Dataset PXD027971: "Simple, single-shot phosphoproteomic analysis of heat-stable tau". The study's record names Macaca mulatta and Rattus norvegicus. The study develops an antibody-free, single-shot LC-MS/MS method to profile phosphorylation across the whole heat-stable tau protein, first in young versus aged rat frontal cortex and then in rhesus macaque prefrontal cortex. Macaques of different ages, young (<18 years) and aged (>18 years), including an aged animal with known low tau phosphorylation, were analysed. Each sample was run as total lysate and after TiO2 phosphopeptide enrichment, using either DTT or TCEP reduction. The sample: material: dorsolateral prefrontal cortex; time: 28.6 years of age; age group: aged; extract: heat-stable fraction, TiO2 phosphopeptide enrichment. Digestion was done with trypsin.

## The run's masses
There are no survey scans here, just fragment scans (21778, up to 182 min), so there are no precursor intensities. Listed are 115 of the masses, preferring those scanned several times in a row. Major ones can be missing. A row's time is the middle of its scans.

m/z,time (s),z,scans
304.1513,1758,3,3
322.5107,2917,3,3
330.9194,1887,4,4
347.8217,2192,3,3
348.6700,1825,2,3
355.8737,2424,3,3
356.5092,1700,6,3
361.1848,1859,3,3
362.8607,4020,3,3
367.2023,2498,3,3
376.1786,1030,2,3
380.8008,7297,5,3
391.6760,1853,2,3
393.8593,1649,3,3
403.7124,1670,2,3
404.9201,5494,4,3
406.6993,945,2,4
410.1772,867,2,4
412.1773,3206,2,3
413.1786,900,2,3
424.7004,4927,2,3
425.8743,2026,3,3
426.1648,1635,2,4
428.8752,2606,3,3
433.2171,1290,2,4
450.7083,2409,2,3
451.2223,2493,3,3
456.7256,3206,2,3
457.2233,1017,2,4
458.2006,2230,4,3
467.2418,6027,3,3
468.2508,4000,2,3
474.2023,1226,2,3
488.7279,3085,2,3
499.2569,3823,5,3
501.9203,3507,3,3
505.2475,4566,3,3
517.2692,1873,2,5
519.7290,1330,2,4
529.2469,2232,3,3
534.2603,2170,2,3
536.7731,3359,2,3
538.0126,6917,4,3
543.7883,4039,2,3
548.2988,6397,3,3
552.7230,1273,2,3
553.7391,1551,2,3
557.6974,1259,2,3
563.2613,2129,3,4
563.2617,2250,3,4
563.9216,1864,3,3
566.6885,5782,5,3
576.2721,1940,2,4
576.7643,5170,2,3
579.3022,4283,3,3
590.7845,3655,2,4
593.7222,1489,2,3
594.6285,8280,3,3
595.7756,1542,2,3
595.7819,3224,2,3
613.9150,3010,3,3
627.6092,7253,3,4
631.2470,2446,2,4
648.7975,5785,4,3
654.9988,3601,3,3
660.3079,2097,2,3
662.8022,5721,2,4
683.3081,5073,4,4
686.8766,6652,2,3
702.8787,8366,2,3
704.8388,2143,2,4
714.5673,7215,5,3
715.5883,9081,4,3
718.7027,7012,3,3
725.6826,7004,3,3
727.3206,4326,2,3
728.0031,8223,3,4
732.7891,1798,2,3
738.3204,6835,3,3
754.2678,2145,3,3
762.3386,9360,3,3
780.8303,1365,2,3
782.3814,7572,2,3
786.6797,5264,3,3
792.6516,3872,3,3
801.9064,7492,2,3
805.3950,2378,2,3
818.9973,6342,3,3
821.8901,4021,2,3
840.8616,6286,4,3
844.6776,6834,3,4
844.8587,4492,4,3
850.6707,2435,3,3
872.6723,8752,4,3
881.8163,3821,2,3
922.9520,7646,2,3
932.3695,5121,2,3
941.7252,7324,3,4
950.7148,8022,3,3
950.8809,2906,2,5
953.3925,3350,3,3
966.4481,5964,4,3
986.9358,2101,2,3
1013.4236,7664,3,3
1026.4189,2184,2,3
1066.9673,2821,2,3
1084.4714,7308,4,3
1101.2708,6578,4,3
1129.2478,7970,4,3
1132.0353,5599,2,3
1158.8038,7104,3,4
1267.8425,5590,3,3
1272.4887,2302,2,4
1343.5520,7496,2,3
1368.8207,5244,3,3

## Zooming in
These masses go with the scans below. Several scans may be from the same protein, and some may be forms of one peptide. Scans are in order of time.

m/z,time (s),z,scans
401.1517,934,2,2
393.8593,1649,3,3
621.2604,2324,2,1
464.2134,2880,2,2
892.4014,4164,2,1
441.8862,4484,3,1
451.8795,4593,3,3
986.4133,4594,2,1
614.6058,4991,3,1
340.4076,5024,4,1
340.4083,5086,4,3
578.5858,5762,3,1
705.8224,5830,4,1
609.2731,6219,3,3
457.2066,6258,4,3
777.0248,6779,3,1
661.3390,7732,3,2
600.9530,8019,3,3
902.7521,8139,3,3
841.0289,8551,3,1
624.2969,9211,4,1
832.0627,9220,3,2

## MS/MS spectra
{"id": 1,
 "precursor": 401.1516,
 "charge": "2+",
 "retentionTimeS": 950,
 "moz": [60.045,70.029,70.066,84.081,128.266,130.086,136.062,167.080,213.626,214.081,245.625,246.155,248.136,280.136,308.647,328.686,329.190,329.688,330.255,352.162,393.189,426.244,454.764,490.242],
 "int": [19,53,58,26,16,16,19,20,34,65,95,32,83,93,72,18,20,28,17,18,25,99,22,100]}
Putative peptide: SGS(ph)PM(ox)AR
Assignment confidence: probable, 90%
Fragment assignments: 60.05 a1, 70.07 P immonium, 213.63 y4-CH4SO 2+, 214.08 b3-H3PO4, 245.63 y4 2+, 246.16 y2, 280.14 y5-H3PO4 2+, 308.65 y6-H3PO4 2+, 352.16 precursor-H3PO4 2+, 393.19 y3, 426.24 y4-CH4SO, 490.24 y4

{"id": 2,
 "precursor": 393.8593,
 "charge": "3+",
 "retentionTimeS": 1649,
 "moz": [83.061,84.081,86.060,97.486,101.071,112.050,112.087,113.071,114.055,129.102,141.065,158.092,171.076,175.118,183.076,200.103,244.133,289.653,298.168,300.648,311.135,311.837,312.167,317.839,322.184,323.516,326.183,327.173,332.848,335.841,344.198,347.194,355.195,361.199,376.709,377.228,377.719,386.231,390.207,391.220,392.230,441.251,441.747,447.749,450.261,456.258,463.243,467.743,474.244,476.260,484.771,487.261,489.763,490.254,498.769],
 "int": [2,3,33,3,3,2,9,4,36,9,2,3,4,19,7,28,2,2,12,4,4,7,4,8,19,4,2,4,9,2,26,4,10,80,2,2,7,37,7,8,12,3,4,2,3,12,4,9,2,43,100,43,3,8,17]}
Putative peptide: (ac)-AS(ph)QKRPSQR
Assignment confidence: secure, 99%
Fragment assignments: 84.08 K-NH3 immonium, 86.06 a1, 101.07 Q immonium, 112.09 R-NH3 immonium, 114.06 b1, 158.09 y1-NH3, 175.12 y1, 183.08 b2-H3PO4, 244.13 y4 2+, 298.17 b5-H3PO4 2+, 311.14 b3-H3PO4, 322.18 y5 2+, 361.20 precursor-H3PO4 3+, 377.23 y6-H2O 2+, 377.72 y6-NH3 2+, 386.23 y6 2+, 390.21 y3, 441.25 y7-H2O 2+, 441.75 y7-NH3 2+, 450.26 y7 2+, 484.77 y8-H3PO4 2+, 487.26 y4

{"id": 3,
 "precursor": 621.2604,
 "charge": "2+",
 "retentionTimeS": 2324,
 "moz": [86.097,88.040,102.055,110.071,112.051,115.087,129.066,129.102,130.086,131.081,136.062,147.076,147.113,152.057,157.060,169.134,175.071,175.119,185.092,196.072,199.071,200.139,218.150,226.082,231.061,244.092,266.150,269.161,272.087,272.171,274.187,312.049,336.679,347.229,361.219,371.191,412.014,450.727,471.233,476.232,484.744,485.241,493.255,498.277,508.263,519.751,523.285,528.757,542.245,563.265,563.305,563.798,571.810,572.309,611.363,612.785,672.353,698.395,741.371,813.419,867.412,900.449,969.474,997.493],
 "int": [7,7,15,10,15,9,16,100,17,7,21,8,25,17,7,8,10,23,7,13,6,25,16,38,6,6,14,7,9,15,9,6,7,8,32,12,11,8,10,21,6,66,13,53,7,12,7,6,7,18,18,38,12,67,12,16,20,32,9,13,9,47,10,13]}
Putative peptide: SSS(ph)SDSIHSVR
Assignment confidence: secure, 98%
Fragment assignments: 86.10 L/I immonium, 88.04 D immonium, 110.07 H immonium, 147.08 a2, 157.06 b2-H2O, 175.07 b2, 175.12 y1, 244.09 b3-H3PO4, 274.19 y2, 361.22 y3, 450.73 y8 2+, 485.24 y9-H3PO4 2+, 498.28 y4, 528.76 y10-H3PO4 2+, 611.36 y5, 698.40 y6, 813.42 y7, 900.45 y8, 969.47 y9-H3PO4

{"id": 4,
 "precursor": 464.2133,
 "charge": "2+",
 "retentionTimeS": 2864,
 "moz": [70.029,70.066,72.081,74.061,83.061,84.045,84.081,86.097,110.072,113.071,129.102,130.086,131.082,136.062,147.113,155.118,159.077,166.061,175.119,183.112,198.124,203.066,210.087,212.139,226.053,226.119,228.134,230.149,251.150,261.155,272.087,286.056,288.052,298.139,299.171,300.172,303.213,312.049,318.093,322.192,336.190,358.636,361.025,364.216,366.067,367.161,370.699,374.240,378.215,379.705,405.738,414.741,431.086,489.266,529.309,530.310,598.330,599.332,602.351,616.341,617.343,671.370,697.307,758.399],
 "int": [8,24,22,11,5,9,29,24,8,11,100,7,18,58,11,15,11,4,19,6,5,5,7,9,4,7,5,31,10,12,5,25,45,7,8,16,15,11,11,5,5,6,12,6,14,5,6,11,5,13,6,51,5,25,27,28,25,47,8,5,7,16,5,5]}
Putative peptide: ASS(ph)LDLNK
Assignment confidence: secure, 98%
Fragment assignments: 84.08 K-NH3 immonium, 86.10 L/I immonium, 129.10 y1-H2O, 130.09 y1-NH3, 131.08 a2, 147.11 y1, 159.08 b2, 261.16 y2, 336.19 y6-H3PO4 2+, 374.24 y3, 379.71 y7-H3PO4 2+, 489.27 y4, 602.35 y5, 671.37 y6-H3PO4, 758.40 y7-H3PO4

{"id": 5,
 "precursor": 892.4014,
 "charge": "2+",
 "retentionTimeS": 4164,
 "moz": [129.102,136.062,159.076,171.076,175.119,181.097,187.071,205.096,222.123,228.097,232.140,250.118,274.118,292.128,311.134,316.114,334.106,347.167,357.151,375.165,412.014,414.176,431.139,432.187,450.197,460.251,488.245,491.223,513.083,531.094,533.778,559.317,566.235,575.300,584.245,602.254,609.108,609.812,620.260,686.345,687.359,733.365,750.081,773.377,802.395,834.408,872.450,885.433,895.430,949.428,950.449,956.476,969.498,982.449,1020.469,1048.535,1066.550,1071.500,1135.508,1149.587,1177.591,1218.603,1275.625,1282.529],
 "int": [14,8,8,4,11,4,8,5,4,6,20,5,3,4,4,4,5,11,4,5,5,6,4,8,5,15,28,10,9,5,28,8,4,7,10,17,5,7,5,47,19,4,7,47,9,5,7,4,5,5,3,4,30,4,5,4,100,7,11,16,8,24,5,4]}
Putative peptide: FGSTGST(ph)PPVSPTPSER
Assignment confidence: secure, 98%
Fragment assignments: 159.08 int. TG, 175.12 y1, 205.10 b2, 274.12 b3-H2O, 292.13 b3, 375.17 b4-H2O, 432.19 b5-H2O, 450.20 b5, 488.25 y4, 533.78 y10 2+, 575.30 y11-H3PO4 2+, 620.26 b7-H3PO4, 686.35 y6, 773.38 y7, 872.45 y8, 969.50 y9, 1048.54 y10-H2O, 1066.55 y10, 1149.59 y11-H3PO4
Further peaks fit a co-eluting peptide: DAEDAM(ox)DAM(ox)DGAVLDGR [z=2] - 187.07 b2, 232.14 y2, 316.11 b3, 347.17 y3, 431.14 b4, 460.25 y4, 559.32 y5, 1020.47 y10, 1135.51 y11, 1282.53 y12

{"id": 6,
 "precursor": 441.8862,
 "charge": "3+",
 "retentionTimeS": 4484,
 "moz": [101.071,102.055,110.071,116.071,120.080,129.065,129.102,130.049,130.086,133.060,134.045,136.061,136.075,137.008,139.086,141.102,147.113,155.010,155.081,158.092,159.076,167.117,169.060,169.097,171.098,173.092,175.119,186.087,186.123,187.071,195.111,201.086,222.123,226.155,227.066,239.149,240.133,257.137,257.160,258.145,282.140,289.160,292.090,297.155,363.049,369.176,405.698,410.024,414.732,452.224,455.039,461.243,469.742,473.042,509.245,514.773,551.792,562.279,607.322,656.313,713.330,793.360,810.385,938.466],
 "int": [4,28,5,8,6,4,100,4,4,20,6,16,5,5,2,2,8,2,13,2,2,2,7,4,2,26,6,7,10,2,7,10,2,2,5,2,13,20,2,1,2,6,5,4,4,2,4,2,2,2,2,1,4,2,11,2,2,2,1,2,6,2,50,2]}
Putative peptide: AEGQKPGFGYGGR
Assignment confidence: secure, 99%
Fragment assignments: 101.07 Q immonium, 102.06 E immonium, 120.08 F immonium, 136.08 Y immonium, 158.09 y1-NH3, 173.09 a2, 175.12 y1, 201.09 b2, 289.16 y3, 297.16 b6-H2O 2+, 405.70 y8 2+, 452.22 y4, 469.74 y9 2+, 509.25 y5, 562.28 y11 2+, 656.31 y6, 713.33 y7, 793.36 y8-NH3, 810.39 y8, 938.47 y9

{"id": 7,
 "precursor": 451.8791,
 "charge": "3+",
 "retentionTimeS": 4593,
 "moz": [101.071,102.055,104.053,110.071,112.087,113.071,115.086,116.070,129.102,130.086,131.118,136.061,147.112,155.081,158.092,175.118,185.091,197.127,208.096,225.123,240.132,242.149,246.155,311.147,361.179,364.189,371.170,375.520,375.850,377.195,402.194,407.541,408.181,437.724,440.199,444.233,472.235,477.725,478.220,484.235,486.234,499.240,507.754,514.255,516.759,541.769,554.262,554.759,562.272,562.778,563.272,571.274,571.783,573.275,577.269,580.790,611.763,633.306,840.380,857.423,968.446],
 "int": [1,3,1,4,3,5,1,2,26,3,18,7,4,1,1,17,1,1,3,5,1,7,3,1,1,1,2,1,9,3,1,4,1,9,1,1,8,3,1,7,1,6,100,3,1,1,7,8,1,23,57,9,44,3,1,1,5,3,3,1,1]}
Putative peptide: IQAS(ph)FRGHMAR
Assignment confidence: secure, 99%
Fragment assignments: 101.07 Q immonium, 104.05 M immonium, 110.07 H immonium, 112.09 R-NH3 immonium, 158.09 y1-NH3, 175.12 y1, 225.12 b2-NH3, 242.15 b2, 246.16 y2, 364.19 y6 2+, 377.20 y3, 437.72 y7 2+, 472.24 y8-H3PO4 2+, 507.75 y9-H3PO4 2+, 514.26 y4, 571.27 y5, 571.78 y10-H3PO4 2+, 611.76 y10-H2O 2+, 840.38 b7, 857.42 y7-NH3

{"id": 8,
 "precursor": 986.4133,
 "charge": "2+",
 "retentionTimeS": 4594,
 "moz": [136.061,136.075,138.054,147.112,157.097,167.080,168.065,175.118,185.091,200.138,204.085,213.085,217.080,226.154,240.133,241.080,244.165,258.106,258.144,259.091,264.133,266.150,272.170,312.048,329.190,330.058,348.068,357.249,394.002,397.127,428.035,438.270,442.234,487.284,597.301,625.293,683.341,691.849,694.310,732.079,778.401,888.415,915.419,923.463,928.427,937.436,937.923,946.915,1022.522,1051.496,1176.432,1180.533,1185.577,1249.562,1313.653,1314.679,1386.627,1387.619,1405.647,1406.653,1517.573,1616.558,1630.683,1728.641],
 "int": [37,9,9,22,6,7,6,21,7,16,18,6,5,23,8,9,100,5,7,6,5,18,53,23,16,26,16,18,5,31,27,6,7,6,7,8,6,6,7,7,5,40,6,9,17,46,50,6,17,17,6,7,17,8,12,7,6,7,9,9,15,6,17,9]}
Putative peptide: VASETHS(ph)EGSEYEELPK
Assignment confidence: secure, 98%
Fragment assignments: 136.08 Y immonium, 147.11 y1, 226.15 y2-H2O, 240.13 b3-H2O, 244.17 y2, 258.14 b3, 357.25 y3, 597.30 a6, 625.29 b6, 694.31 b7-H3PO4, 778.40 y6, 1051.50 y9, 1180.53 y10, 1249.56 y11-H3PO4, 1630.68 b15-H3PO4

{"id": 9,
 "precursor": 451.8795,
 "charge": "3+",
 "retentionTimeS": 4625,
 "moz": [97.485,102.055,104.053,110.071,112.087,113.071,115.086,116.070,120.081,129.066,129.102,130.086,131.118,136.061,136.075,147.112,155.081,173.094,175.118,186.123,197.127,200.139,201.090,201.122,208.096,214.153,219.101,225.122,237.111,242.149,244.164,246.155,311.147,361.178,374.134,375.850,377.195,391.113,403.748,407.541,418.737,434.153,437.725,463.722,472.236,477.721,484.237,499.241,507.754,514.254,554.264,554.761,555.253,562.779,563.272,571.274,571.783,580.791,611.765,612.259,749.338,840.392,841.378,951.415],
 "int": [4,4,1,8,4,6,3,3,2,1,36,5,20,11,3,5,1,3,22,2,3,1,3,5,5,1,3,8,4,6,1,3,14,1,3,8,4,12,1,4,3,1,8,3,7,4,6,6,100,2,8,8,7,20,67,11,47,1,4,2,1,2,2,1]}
The same precursor as scan 7. Recurring here: scan 7's b2, y1, y2, y3, y4, y5 and y7 2+.
Putative peptide: IQAS(ph)FRGHMAR
Assignment confidence: secure, 99%
Fragment assignments: 104.05 M immonium, 110.07 H immonium, 112.09 R-NH3 immonium, 120.08 F immonium, 175.12 y1, 214.15 a2, 225.12 b2-NH3, 242.15 b2, 246.16 y2, 377.20 y3, 437.73 y7 2+, 472.24 y8-H3PO4 2+, 507.75 y9-H3PO4 2+, 514.25 y4, 571.27 y5, 571.78 y10-H3PO4 2+, 611.77 y10-H2O 2+, 612.26 y10-NH3 2+

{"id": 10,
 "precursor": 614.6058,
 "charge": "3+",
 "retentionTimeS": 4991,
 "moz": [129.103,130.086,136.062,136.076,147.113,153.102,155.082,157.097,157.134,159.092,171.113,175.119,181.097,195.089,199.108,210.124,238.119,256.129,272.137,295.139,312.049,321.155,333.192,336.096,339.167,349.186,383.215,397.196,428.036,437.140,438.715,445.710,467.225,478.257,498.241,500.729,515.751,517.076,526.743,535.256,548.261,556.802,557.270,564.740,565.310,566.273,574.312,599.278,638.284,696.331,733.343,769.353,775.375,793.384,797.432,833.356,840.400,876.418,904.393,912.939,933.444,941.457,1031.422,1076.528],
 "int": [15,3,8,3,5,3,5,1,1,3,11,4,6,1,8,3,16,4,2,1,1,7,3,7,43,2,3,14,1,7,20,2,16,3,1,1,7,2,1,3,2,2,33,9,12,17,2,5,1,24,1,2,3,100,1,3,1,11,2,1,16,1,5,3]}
Putative peptide: HGS(ph)KYLATASTM(ox)DHAR
Assignment confidence: outside chance, 35%
Lower-ranked matches: HGSKY(ph)LATASTM(ox)DHAR, outside chance, 30%; HGSKYLAT(ph)ASTM(ox)DHAR, outside chance, 25%
Fragment assignments (best match): 136.08 Y immonium, 175.12 y1, 195.09 b2, 383.22 y3, 498.24 y4, 775.38 y14-H3PO4 2+, 833.36 y7, 840.40 y8-CH4SO, 904.39 y8

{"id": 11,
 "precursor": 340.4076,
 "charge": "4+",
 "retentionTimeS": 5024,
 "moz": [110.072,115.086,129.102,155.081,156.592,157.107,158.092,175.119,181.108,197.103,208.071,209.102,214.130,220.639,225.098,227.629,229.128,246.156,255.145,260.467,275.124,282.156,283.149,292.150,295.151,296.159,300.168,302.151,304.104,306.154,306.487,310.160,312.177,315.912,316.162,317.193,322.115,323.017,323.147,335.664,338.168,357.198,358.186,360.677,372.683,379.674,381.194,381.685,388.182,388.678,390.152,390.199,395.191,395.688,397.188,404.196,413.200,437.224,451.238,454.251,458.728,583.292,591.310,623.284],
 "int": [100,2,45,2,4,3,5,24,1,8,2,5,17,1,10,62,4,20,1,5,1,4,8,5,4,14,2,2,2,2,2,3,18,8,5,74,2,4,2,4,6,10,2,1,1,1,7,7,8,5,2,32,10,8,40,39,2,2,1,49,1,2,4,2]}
Putative peptide: RGS(ph)GKDSHHAAR
Assignment confidence: probable, 95%
Fragment assignments: 110.07 H immonium, 157.11 y1-H2O, 158.09 y1-NH3, 175.12 y1, 181.11 int. HA-CO, 197.10 b2-NH3, 209.10 int. HA, 214.13 b2, 225.10 int. SH, 227.63 y4 2+, 229.13 y2-NH3, 246.16 y2, 275.12 int. HH, 283.15 b3-H3PO4, 292.15 b6-H3PO4 2+, 296.16 y5 2+, 300.17 y3-NH3, 315.91 precursor-H3PO4 4+, 316.16 precursor-H3PO4 4+ isotope, 317.19 y3, 335.66 b7-H3PO4 2+, 388.18 y7-H2O 2+, 388.68 y7-NH3 2+, 397.19 y7 2+, 404.20 b8-H3PO4 2+, 437.22 y4-NH3, 454.25 y4, 583.29 b6-H3PO4, 591.31 y5

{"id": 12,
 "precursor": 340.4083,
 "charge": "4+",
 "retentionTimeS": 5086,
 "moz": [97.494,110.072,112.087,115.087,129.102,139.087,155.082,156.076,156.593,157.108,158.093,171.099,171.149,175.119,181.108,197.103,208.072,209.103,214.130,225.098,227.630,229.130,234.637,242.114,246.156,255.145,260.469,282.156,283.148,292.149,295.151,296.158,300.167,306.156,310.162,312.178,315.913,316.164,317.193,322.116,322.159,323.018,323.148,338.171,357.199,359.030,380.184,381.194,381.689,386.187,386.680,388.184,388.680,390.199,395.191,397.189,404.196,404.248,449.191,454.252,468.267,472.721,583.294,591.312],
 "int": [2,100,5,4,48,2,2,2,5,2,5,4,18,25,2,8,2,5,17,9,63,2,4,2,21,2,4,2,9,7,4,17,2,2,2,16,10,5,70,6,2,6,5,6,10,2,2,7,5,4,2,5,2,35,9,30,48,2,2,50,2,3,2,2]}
Same precursor as scan 11. Recurring here: that scan's y1, y2, y3, y4, y4 2+, y5, y5 2+ and y7 2+.
Putative peptide: RGS(ph)GKDSHHAAR
Assignment confidence: secure, 99%
Fragment assignments: 110.07 H immonium, 112.09 R-NH3 immonium, 157.11 y1-H2O, 158.09 y1-NH3, 175.12 y1, 181.11 int. HA-CO, 197.10 b2-NH3, 209.10 int. HA, 214.13 b2, 225.10 int. SH, 227.63 y4 2+, 229.13 y2-NH3, 234.64 b5-H3PO4 2+, 246.16 y2, 283.15 b3-H3PO4, 292.15 b6-H3PO4 2+, 296.16 y5 2+, 300.17 y3-NH3, 315.91 precursor-H3PO4 4+, 316.16 precursor-H3PO4 4+ isotope, 317.19 y3, 388.18 y7-H2O 2+, 397.19 y7 2+, 404.20 b8-H3PO4 2+, 454.25 y4, 468.27 b5-H3PO4, 472.72 b9-H3PO4 2+, 583.29 b6-H3PO4, 591.31 y5

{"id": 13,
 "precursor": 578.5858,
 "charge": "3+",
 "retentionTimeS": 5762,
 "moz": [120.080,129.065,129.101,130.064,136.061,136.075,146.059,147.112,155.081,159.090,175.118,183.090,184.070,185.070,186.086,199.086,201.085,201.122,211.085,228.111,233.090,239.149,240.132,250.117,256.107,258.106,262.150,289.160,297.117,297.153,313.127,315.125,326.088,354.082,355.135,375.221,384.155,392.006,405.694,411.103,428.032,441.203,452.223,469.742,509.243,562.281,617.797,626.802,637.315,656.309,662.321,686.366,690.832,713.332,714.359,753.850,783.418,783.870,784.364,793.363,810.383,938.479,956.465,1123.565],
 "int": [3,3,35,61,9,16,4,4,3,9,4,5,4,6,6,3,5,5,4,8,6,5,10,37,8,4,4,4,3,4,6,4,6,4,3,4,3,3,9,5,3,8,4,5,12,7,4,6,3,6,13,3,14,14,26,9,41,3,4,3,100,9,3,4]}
Relative to scan 6, this peptide measures about 410.10 Da heavier. The peaks in common include that scan's y5, y6, y7, y8, y8 2+, y9, y9 2+ and y11 2+.
Putative peptide: S(ph)WGAEGQKPGFGYGGR
Assignment confidence: secure, 99%
Fragment assignments: 120.08 F immonium, 129.07 int. GA, 136.08 Y immonium, 155.08 int. PG, 159.09 W immonium, 175.12 y1, 186.09 int. GQ, 201.09 int. AE, 256.11 b2-H3PO4, 258.11 int. GAE, 289.16 y3, 297.12 int. EGQ-H2O, 313.13 b3-H3PO4, 315.13 int. EGQ, 326.09 a2, 354.08 b2, 405.69 y8 2+, 411.10 b3, 452.22 y4, 469.74 y9 2+, 509.24 y5, 562.28 y11 2+, 617.80 y12-H2O 2+, 626.80 y12 2+, 656.31 y6, 662.32 y13 2+, 690.83 y14 2+, 713.33 y7, 783.87 y15 2+, 784.36 y15 2+ isotope, 793.36 y8-NH3, 810.38 y8, 938.48 y9, 1123.57 y11

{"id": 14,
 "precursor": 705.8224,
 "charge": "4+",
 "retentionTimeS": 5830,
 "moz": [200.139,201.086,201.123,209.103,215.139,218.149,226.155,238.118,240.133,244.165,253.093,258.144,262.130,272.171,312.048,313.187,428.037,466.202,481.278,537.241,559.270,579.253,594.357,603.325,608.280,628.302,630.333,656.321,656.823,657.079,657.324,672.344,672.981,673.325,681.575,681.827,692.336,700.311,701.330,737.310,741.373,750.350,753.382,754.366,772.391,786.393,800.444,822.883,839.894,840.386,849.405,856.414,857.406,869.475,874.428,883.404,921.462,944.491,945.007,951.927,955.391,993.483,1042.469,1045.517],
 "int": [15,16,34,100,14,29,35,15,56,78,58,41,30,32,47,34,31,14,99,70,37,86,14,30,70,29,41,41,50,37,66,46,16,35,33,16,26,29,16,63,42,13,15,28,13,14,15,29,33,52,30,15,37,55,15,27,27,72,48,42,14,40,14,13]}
Putative peptide: HAAEGAAEPELRVS(ph)EDEEKLPAS(ph)PK
Assignment confidence: probable, 90%
Fragment assignments: 209.10 b2, 226.16 y2-H2O, 244.17 y2, 262.13 b3-H2O, 313.19 y3-H3PO4, 466.20 b5, 481.28 y5-H3PO4, 537.24 b6, 579.25 y5, 594.36 y6-H3PO4, 608.28 b7, 692.34 y6, 822.88 b16-H3PO4 2+, 951.93 b18-H3PO4 2+, 993.48 y17-H3PO4 2+, 1042.47 y17 2+

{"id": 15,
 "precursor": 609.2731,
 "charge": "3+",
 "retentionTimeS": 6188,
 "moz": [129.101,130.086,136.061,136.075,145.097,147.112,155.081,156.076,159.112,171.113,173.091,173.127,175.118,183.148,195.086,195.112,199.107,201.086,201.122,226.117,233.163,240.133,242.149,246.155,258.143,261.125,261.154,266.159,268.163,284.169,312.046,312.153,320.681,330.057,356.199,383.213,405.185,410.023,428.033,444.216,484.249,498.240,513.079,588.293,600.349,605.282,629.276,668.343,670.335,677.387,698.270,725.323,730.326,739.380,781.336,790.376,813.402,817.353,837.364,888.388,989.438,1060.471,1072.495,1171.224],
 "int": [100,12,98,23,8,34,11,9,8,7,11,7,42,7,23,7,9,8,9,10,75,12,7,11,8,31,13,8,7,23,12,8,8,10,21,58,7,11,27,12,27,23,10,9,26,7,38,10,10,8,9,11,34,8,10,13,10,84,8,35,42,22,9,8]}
Putative peptide: HGS(ph)KYLATASTMDHAR
Assignment confidence: probable, 95%
Fragment assignments: 136.08 Y immonium, 175.12 y1, 195.09 b2, 246.16 y2, 383.21 y3, 498.24 y4, 629.28 y5, 668.34 b6-H3PO4, 730.33 y6, 739.38 b7-H3PO4, 817.35 y7, 837.36 b7, 888.39 y8, 989.44 y9, 1060.47 y10

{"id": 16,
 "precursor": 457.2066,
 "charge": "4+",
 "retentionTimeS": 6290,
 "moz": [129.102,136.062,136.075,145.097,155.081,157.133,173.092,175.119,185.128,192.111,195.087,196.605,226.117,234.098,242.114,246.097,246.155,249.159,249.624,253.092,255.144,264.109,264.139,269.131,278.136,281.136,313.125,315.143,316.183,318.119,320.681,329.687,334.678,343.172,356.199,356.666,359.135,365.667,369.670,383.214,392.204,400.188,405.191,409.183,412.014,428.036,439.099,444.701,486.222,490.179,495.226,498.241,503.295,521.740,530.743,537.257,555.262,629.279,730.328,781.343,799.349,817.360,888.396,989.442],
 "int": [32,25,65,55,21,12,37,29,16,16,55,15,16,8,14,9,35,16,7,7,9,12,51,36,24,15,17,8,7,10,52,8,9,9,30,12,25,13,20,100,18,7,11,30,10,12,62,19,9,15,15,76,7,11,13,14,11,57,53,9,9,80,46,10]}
The same neutral mass as scan 15, in a different charge state, but 2 min later. The peaks in common include scan 15's y2, y3, y4, y5, y6, y7, y8 and y9.
Putative peptide: HGS(ph)KYLATASTMDHAR
Assignment confidence: secure, 99%
Fragment assignments: 136.08 Y immonium, 145.10 int. AT-CO, 155.08 int. AT-H2O, 157.13 int. LA-CO, 173.09 int. AT, 175.12 y1, 185.13 int. LA, 192.11 y3 2+, 195.09 b2, 196.61 b4-H3PO4 2+, 246.16 y2, 249.62 y4 2+, 253.09 int. DH, 264.11 b3-H3PO4, 278.14 b5-H3PO4 2+, 315.14 y5 2+, 318.12 b5-H2O 2+, 334.68 b6-H3PO4 2+, 356.67 y6-H2O 2+, 365.67 y6 2+, 383.21 y3, 392.20 b4-H3PO4, 409.18 y7 2+, 444.70 y8 2+, 486.22 y9-H2O 2+, 490.18 b4, 495.23 y9 2+, 498.24 y4, 521.74 y10-H2O 2+, 530.74 y10 2+, 555.26 b5-H3PO4, 629.28 y5, 730.33 y6, 799.35 y7-H2O, 817.36 y7, 888.40 y8, 989.44 y9

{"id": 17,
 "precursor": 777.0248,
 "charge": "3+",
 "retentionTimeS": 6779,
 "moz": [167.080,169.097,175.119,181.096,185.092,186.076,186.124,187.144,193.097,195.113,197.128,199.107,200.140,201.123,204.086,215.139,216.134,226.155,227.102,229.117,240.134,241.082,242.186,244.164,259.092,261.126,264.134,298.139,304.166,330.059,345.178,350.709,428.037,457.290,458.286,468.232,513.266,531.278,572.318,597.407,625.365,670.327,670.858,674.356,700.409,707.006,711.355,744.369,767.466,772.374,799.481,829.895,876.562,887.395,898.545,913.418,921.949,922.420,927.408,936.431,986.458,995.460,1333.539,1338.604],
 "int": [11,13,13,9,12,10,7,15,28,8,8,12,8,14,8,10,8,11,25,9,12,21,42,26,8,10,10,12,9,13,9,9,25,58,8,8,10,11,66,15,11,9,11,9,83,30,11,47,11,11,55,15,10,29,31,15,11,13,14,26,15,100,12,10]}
Putative peptide: LKFS(ph)DDEEEEEVVKDGRPK
Assignment confidence: secure, 99%
Fragment assignments: 186.12 b3-H2O 2+, 201.12 int. EV-CO, 226.16 y2-H2O, 229.12 int. EV, 241.08 int. EE-H2O, 242.19 b2, 244.16 y2, 259.09 int. EE, 350.71 y6 2+, 457.29 y4, 572.32 y5, 700.41 y6, 744.37 precursor-H3PO4 3+, 772.37 y13 2+, 799.48 y7, 829.90 y14 2+, 887.40 y15 2+, 898.55 y8, 995.46 y17-H3PO4 2+, 1333.54 b11-H3PO4

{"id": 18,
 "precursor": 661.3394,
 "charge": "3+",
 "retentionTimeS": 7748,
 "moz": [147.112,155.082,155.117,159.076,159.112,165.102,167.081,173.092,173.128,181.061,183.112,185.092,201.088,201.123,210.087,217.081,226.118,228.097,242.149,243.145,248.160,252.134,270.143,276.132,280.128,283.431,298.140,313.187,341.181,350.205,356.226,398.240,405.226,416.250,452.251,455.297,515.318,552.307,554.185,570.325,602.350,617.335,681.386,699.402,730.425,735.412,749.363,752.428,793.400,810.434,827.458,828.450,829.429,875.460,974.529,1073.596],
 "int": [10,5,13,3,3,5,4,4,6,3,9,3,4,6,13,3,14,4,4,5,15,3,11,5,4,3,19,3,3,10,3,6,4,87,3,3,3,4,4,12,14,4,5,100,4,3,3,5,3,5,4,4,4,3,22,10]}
Putative peptide: ASS(ph)LDLNKVFQPSVPATK
Assignment confidence: probable, 90%
Lower-ranked matches: AS(ph)SLDLNKVFQPSVPATK, outside chance, 5%
Fragment assignments (best match): 147.11 y1, 155.08 int. AT-H2O, 159.08 b2, 167.08 int. PS-H2O, 173.09 int. AT, 185.09 int. PS, 226.12 int. QP, 228.10 b3-H3PO4, 243.15 int. NK, 248.16 y2, 252.13 int. PAT-H2O, 270.14 int. PAT, 276.13 int. FQ, 341.18 b4-H3PO4, 350.21 y7 2+, 356.23 int. LNK, 398.24 y4-H2O, 405.23 y8-H2O 2+, 416.25 y4, 452.25 int. PSVPA, 455.30 int. LNKV, 515.32 y5, 554.19 b5, 602.35 y6, 681.39 y7-H2O, 699.40 y7, 810.43 y8-NH3, 827.46 y8, 974.53 y9, 1073.60 y10

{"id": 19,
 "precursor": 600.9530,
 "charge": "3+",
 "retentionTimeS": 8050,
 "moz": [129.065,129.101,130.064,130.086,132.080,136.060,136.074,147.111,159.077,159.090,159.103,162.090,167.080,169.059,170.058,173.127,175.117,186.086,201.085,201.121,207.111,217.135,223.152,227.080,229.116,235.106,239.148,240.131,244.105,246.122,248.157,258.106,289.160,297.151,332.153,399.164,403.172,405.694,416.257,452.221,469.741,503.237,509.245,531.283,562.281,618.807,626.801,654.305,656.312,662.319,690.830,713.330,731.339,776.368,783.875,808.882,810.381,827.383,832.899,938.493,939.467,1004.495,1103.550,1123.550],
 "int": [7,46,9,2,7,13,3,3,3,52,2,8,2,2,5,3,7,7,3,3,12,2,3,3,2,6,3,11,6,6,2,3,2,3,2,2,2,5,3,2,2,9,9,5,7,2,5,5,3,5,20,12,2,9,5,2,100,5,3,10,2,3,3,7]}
Against scan 6, the neutral mass is about 477.20 Da heavier. Recurring here: scan 6's y4, y5, y6, y7, y8, y8 2+, y9 2+ and y11 2+.
Putative peptide: FSWGAEGQKPGFGYGGR
Assignment confidence: secure, 99%
Fragment assignments: 129.07 int. GA, 136.07 Y immonium, 159.09 W immonium, 175.12 y1, 186.09 int. GQ, 201.09 int. AE, 207.11 a2, 235.11 b2, 244.11 int. WG, 258.11 int. GAE, 289.16 y3, 403.17 b3-H2O, 405.69 y8 2+, 452.22 y4, 469.74 y9 2+, 509.25 y5, 562.28 y11 2+, 626.80 y12 2+, 656.31 y6, 662.32 y13 2+, 690.83 y14 2+, 713.33 y7, 783.88 y15 2+, 810.38 y8, 827.38 y16 2+, 1123.55 y11

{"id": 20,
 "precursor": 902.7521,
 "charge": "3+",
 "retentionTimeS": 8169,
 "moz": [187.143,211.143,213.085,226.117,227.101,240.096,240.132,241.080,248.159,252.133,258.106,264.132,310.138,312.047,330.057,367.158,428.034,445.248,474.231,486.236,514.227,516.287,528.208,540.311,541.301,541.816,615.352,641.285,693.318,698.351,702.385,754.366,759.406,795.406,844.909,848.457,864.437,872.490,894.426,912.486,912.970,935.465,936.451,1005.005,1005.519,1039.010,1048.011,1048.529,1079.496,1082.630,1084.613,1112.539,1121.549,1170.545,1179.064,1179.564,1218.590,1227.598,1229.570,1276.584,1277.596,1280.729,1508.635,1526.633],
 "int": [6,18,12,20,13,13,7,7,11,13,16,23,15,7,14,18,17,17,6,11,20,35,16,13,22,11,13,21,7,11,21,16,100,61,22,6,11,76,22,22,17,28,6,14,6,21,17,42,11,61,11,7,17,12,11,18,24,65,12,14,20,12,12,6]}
Putative peptide: GPPDFSS(ph)DEEREPTPILGSVAAAAGR
Assignment confidence: uncertain, 60%
Lower-ranked matches: GPPDFS(ph)SDEEREPTPILGSVAAAAGR, uncertain, 40%
Fragment assignments (best match): 211.14 int. PI, 213.09 int. PD, 227.10 int. EP, 252.13 b3, 310.14 int. PPD, 367.16 b4, 445.25 y5, 514.23 b5, 516.29 y6, 541.82 y12 2+, 615.35 y7, 702.39 y8, 759.41 y9, 872.49 y10, 912.49 y18 2+, 1048.01 y21-H3PO4 2+, 1082.63 y12, 1121.55 y22-H3PO4 2+, 1170.55 y22 2+, 1179.06 y23-H3PO4 2+, 1179.56 y23-H3PO4 2+ isotope, 1227.60 y24-H3PO4 2+, 1276.58 y24 2+, 1280.73 y14, 1526.63 b14-H3PO4

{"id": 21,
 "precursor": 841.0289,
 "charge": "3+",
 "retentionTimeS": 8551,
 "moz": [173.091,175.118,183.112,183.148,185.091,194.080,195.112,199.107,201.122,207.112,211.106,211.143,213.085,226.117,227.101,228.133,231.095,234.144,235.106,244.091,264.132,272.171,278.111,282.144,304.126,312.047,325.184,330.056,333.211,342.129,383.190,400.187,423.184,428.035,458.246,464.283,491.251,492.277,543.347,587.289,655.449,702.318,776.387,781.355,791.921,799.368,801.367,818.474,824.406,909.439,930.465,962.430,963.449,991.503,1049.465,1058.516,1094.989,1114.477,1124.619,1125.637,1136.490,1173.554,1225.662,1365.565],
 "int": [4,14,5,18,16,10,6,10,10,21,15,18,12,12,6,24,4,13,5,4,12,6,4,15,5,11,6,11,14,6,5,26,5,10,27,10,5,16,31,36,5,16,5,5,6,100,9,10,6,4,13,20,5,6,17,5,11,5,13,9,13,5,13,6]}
Putative peptide: SFS(ph)VERELQDNSSYPDEPWR
Assignment confidence: secure, 98%
Fragment assignments: 175.12 y1, 185.09 int. PD-CO, 199.11 int. EP-CO, 207.11 a2, 213.09 int. PD, 227.10 int. EP, 235.11 b2, 244.09 int. QD, 304.13 b3-H3PO4, 342.13 int. PDE, 400.19 y6 2+, 458.25 y3, 587.29 y4, 702.32 y5, 781.36 y6-H2O, 799.37 y6, 930.47 b8-H3PO4, 962.43 y7, 1049.47 y8, 1058.52 b9-H3PO4, 1094.99 y18-H3PO4 2+, 1136.49 y9, 1173.55 b10-H3PO4, 1365.57 y11

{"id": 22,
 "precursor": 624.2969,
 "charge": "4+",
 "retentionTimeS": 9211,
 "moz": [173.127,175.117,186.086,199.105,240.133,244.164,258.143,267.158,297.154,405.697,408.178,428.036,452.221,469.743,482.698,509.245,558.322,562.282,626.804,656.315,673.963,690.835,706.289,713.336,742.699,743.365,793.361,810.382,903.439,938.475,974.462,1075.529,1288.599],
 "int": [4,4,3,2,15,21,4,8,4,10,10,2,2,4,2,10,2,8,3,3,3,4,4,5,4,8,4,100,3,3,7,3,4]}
Compared with scan 13, this peptide measures about 760.42 Da heavier. Shared peaks include scan 13's y7, y8, y8 2+, y9, y9 2+, y11 2+, y12 2+ and y14 2+.
Putative peptide: GLSLSRFS(ph)WGAEGQKPGFGYGGR
Assignment confidence: uncertain, 50%
Lower-ranked matches: GLSLS(ph)RFSWGAEGQKPGFGYGGR, uncertain, 40%; GLS(ph)LSRFSWGAEGQKPGFGYGGR, outside chance, 5%
Fragment assignments (best match): 175.12 y1, 186.09 int. GQ, 240.13 b3-H2O, 258.14 b3, 405.70 y8 2+, 452.22 y4, 469.74 y9 2+, 509.25 y5, 562.28 y11 2+, 626.80 y12 2+, 656.32 y6, 690.84 y14 2+, 706.29 b13-NH3 2+, 713.34 y7, 793.36 y8-NH3, 810.38 y8, 938.48 y9

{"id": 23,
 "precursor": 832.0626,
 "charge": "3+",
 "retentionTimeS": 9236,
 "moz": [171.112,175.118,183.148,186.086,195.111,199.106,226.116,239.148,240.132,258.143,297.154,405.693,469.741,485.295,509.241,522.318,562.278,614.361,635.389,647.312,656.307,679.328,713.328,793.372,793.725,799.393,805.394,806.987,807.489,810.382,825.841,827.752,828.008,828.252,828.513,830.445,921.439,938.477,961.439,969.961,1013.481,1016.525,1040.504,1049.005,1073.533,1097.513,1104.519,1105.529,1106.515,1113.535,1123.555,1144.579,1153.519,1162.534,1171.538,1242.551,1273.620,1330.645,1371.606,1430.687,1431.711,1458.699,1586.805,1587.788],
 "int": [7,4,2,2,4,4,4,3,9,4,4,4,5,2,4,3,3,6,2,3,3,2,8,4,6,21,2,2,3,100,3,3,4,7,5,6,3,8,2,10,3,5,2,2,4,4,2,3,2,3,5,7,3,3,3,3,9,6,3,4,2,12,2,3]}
Against scan 13, this peptide measures about 760.43 Da heavier. Recurring here: scan 13's y6, y7, y8, y8 2+, y9, y9 2+, y11 and y11 2+. Shifted by that mass: scan 13's b3 to 1171.54 (b10 here).
Putative peptide: GLSLSRFS(ph)WGAEGQKPGFGYGGR
Assignment confidence: probable, 95%
Fragment assignments: 171.11 b2, 175.12 y1, 186.09 int. GQ, 240.13 b3-H2O, 258.14 b3, 405.69 y8 2+, 469.74 y9 2+, 509.24 y5, 562.28 y11 2+, 614.36 b6, 656.31 y6, 713.33 y7, 793.37 y8-NH3, 799.39 precursor-H3PO4 3+, 810.38 y8, 830.45 b8-H3PO4, 921.44 y9-NH3, 938.48 y9, 969.96 y18-H3PO4 2+, 1013.48 y19-H3PO4 2+, 1016.53 b9-H3PO4, 1073.53 b10-H3PO4, 1106.52 y11-NH3, 1113.54 y21-H3PO4 2+, 1123.56 y11, 1144.58 b11-H3PO4, 1153.52 b10-H2O, 1162.53 y21 2+, 1171.54 b10, 1242.55 b11, 1273.62 b12-H3PO4, 1330.65 b13-H3PO4, 1371.61 b12, 1458.70 b14-H3PO4, 1586.81 b15-H3PO4

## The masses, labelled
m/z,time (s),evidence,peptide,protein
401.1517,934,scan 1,SGS(ph)PM(ox)AR,Myelin basic protein (A0A8J8YSG1)
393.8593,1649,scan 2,(ac)-AS(ph)QKRPSQR,Myelin basic protein (A0A8J8YSG1)
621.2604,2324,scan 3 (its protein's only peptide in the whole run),SSS(ph)SDSIHSVR,SSH1 (rests on one peptide)
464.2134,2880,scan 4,ASS(ph)LDLNK,REPS2
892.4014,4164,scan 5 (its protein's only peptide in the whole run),FGSTGST(ph)PPVSPTPSER,MRTFA (rests on one peptide)
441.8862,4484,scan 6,AEGQKPGFGYGGR,Myelin basic protein (A0A8J8YSG1)
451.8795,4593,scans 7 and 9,IQAS(ph)FRGHMAR,NRGN
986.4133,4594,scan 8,VASETHS(ph)EGSEYEELPK,BAT2 N-terminal domain-containing protein (A0A8J8XXK6)
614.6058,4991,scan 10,HGS(ph)KYLATASTM(ox)DHAR (site uncertain),Myelin basic protein (A0A8J8YSG1)
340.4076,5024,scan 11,RGS(ph)GKDSHHAAR,Myelin basic protein (A0A8J8YSG1)
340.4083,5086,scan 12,RGS(ph)GKDSHHAAR,Myelin basic protein (A0A8J8YSG1)
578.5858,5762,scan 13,S(ph)WGAEGQKPGFGYGGR,Myelin basic protein (A0A8J8YSG1)
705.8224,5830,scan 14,HAAEGAAEPELRVS(ph)EDEEKLPAS(ph)PK,a variant or close relative of MICAL3
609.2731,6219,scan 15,HGS(ph)KYLATASTMDHAR,Myelin basic protein (A0A8J8YSG1)
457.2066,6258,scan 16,HGS(ph)KYLATASTMDHAR,Myelin basic protein (A0A8J8YSG1)
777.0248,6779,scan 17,LKFS(ph)DDEEEEEVVKDGRPK,BAT2 N-terminal domain-containing protein (A0A8J8XXK6)
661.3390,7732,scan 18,ASS(ph)LDLNKVFQPSVPATK (site uncertain),REPS2
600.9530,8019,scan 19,FSWGAEGQKPGFGYGGR,Myelin basic protein (A0A8J8YSG1)
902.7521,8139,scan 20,GPPDFSS(ph)DEEREPTPILGSVAAAAGR (site uncertain),TMPO
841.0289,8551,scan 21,SFS(ph)VERELQDNSSYPDEPWR,REPS2
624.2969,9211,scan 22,GLSLSRFS(ph)WGAEGQKPGFGYGGR (site uncertain),Myelin basic protein (A0A8J8YSG1)
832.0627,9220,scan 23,GLSLSRFS(ph)WGAEGQKPGFGYGGR,Myelin basic protein (A0A8J8YSG1)

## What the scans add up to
- Scans 1, 2, 6, 10, 11, 12, 13, 15, 16, 19, 22 and 23: 8 peptides of Myelin basic protein (EGK_09789, A0A8J8YSG1). These scans cover residues 135-159, 188-199, 242-264 and 297-303 of its 304 residues.
- Scans 4, 18 and 21: 3 peptides of RALBP1 associated Eps domain containing 2 (REPS2, F7CLI2). These scans cover residues 251-270 and 484-501 of its 653 residues.
- Scans 8 and 17: 2 peptides of BAT2 N-terminal domain-containing protein (EGK_07267, A0A8J8XXK6). These scans cover residues 385-403 and 1130-1146 of its 2229 residues.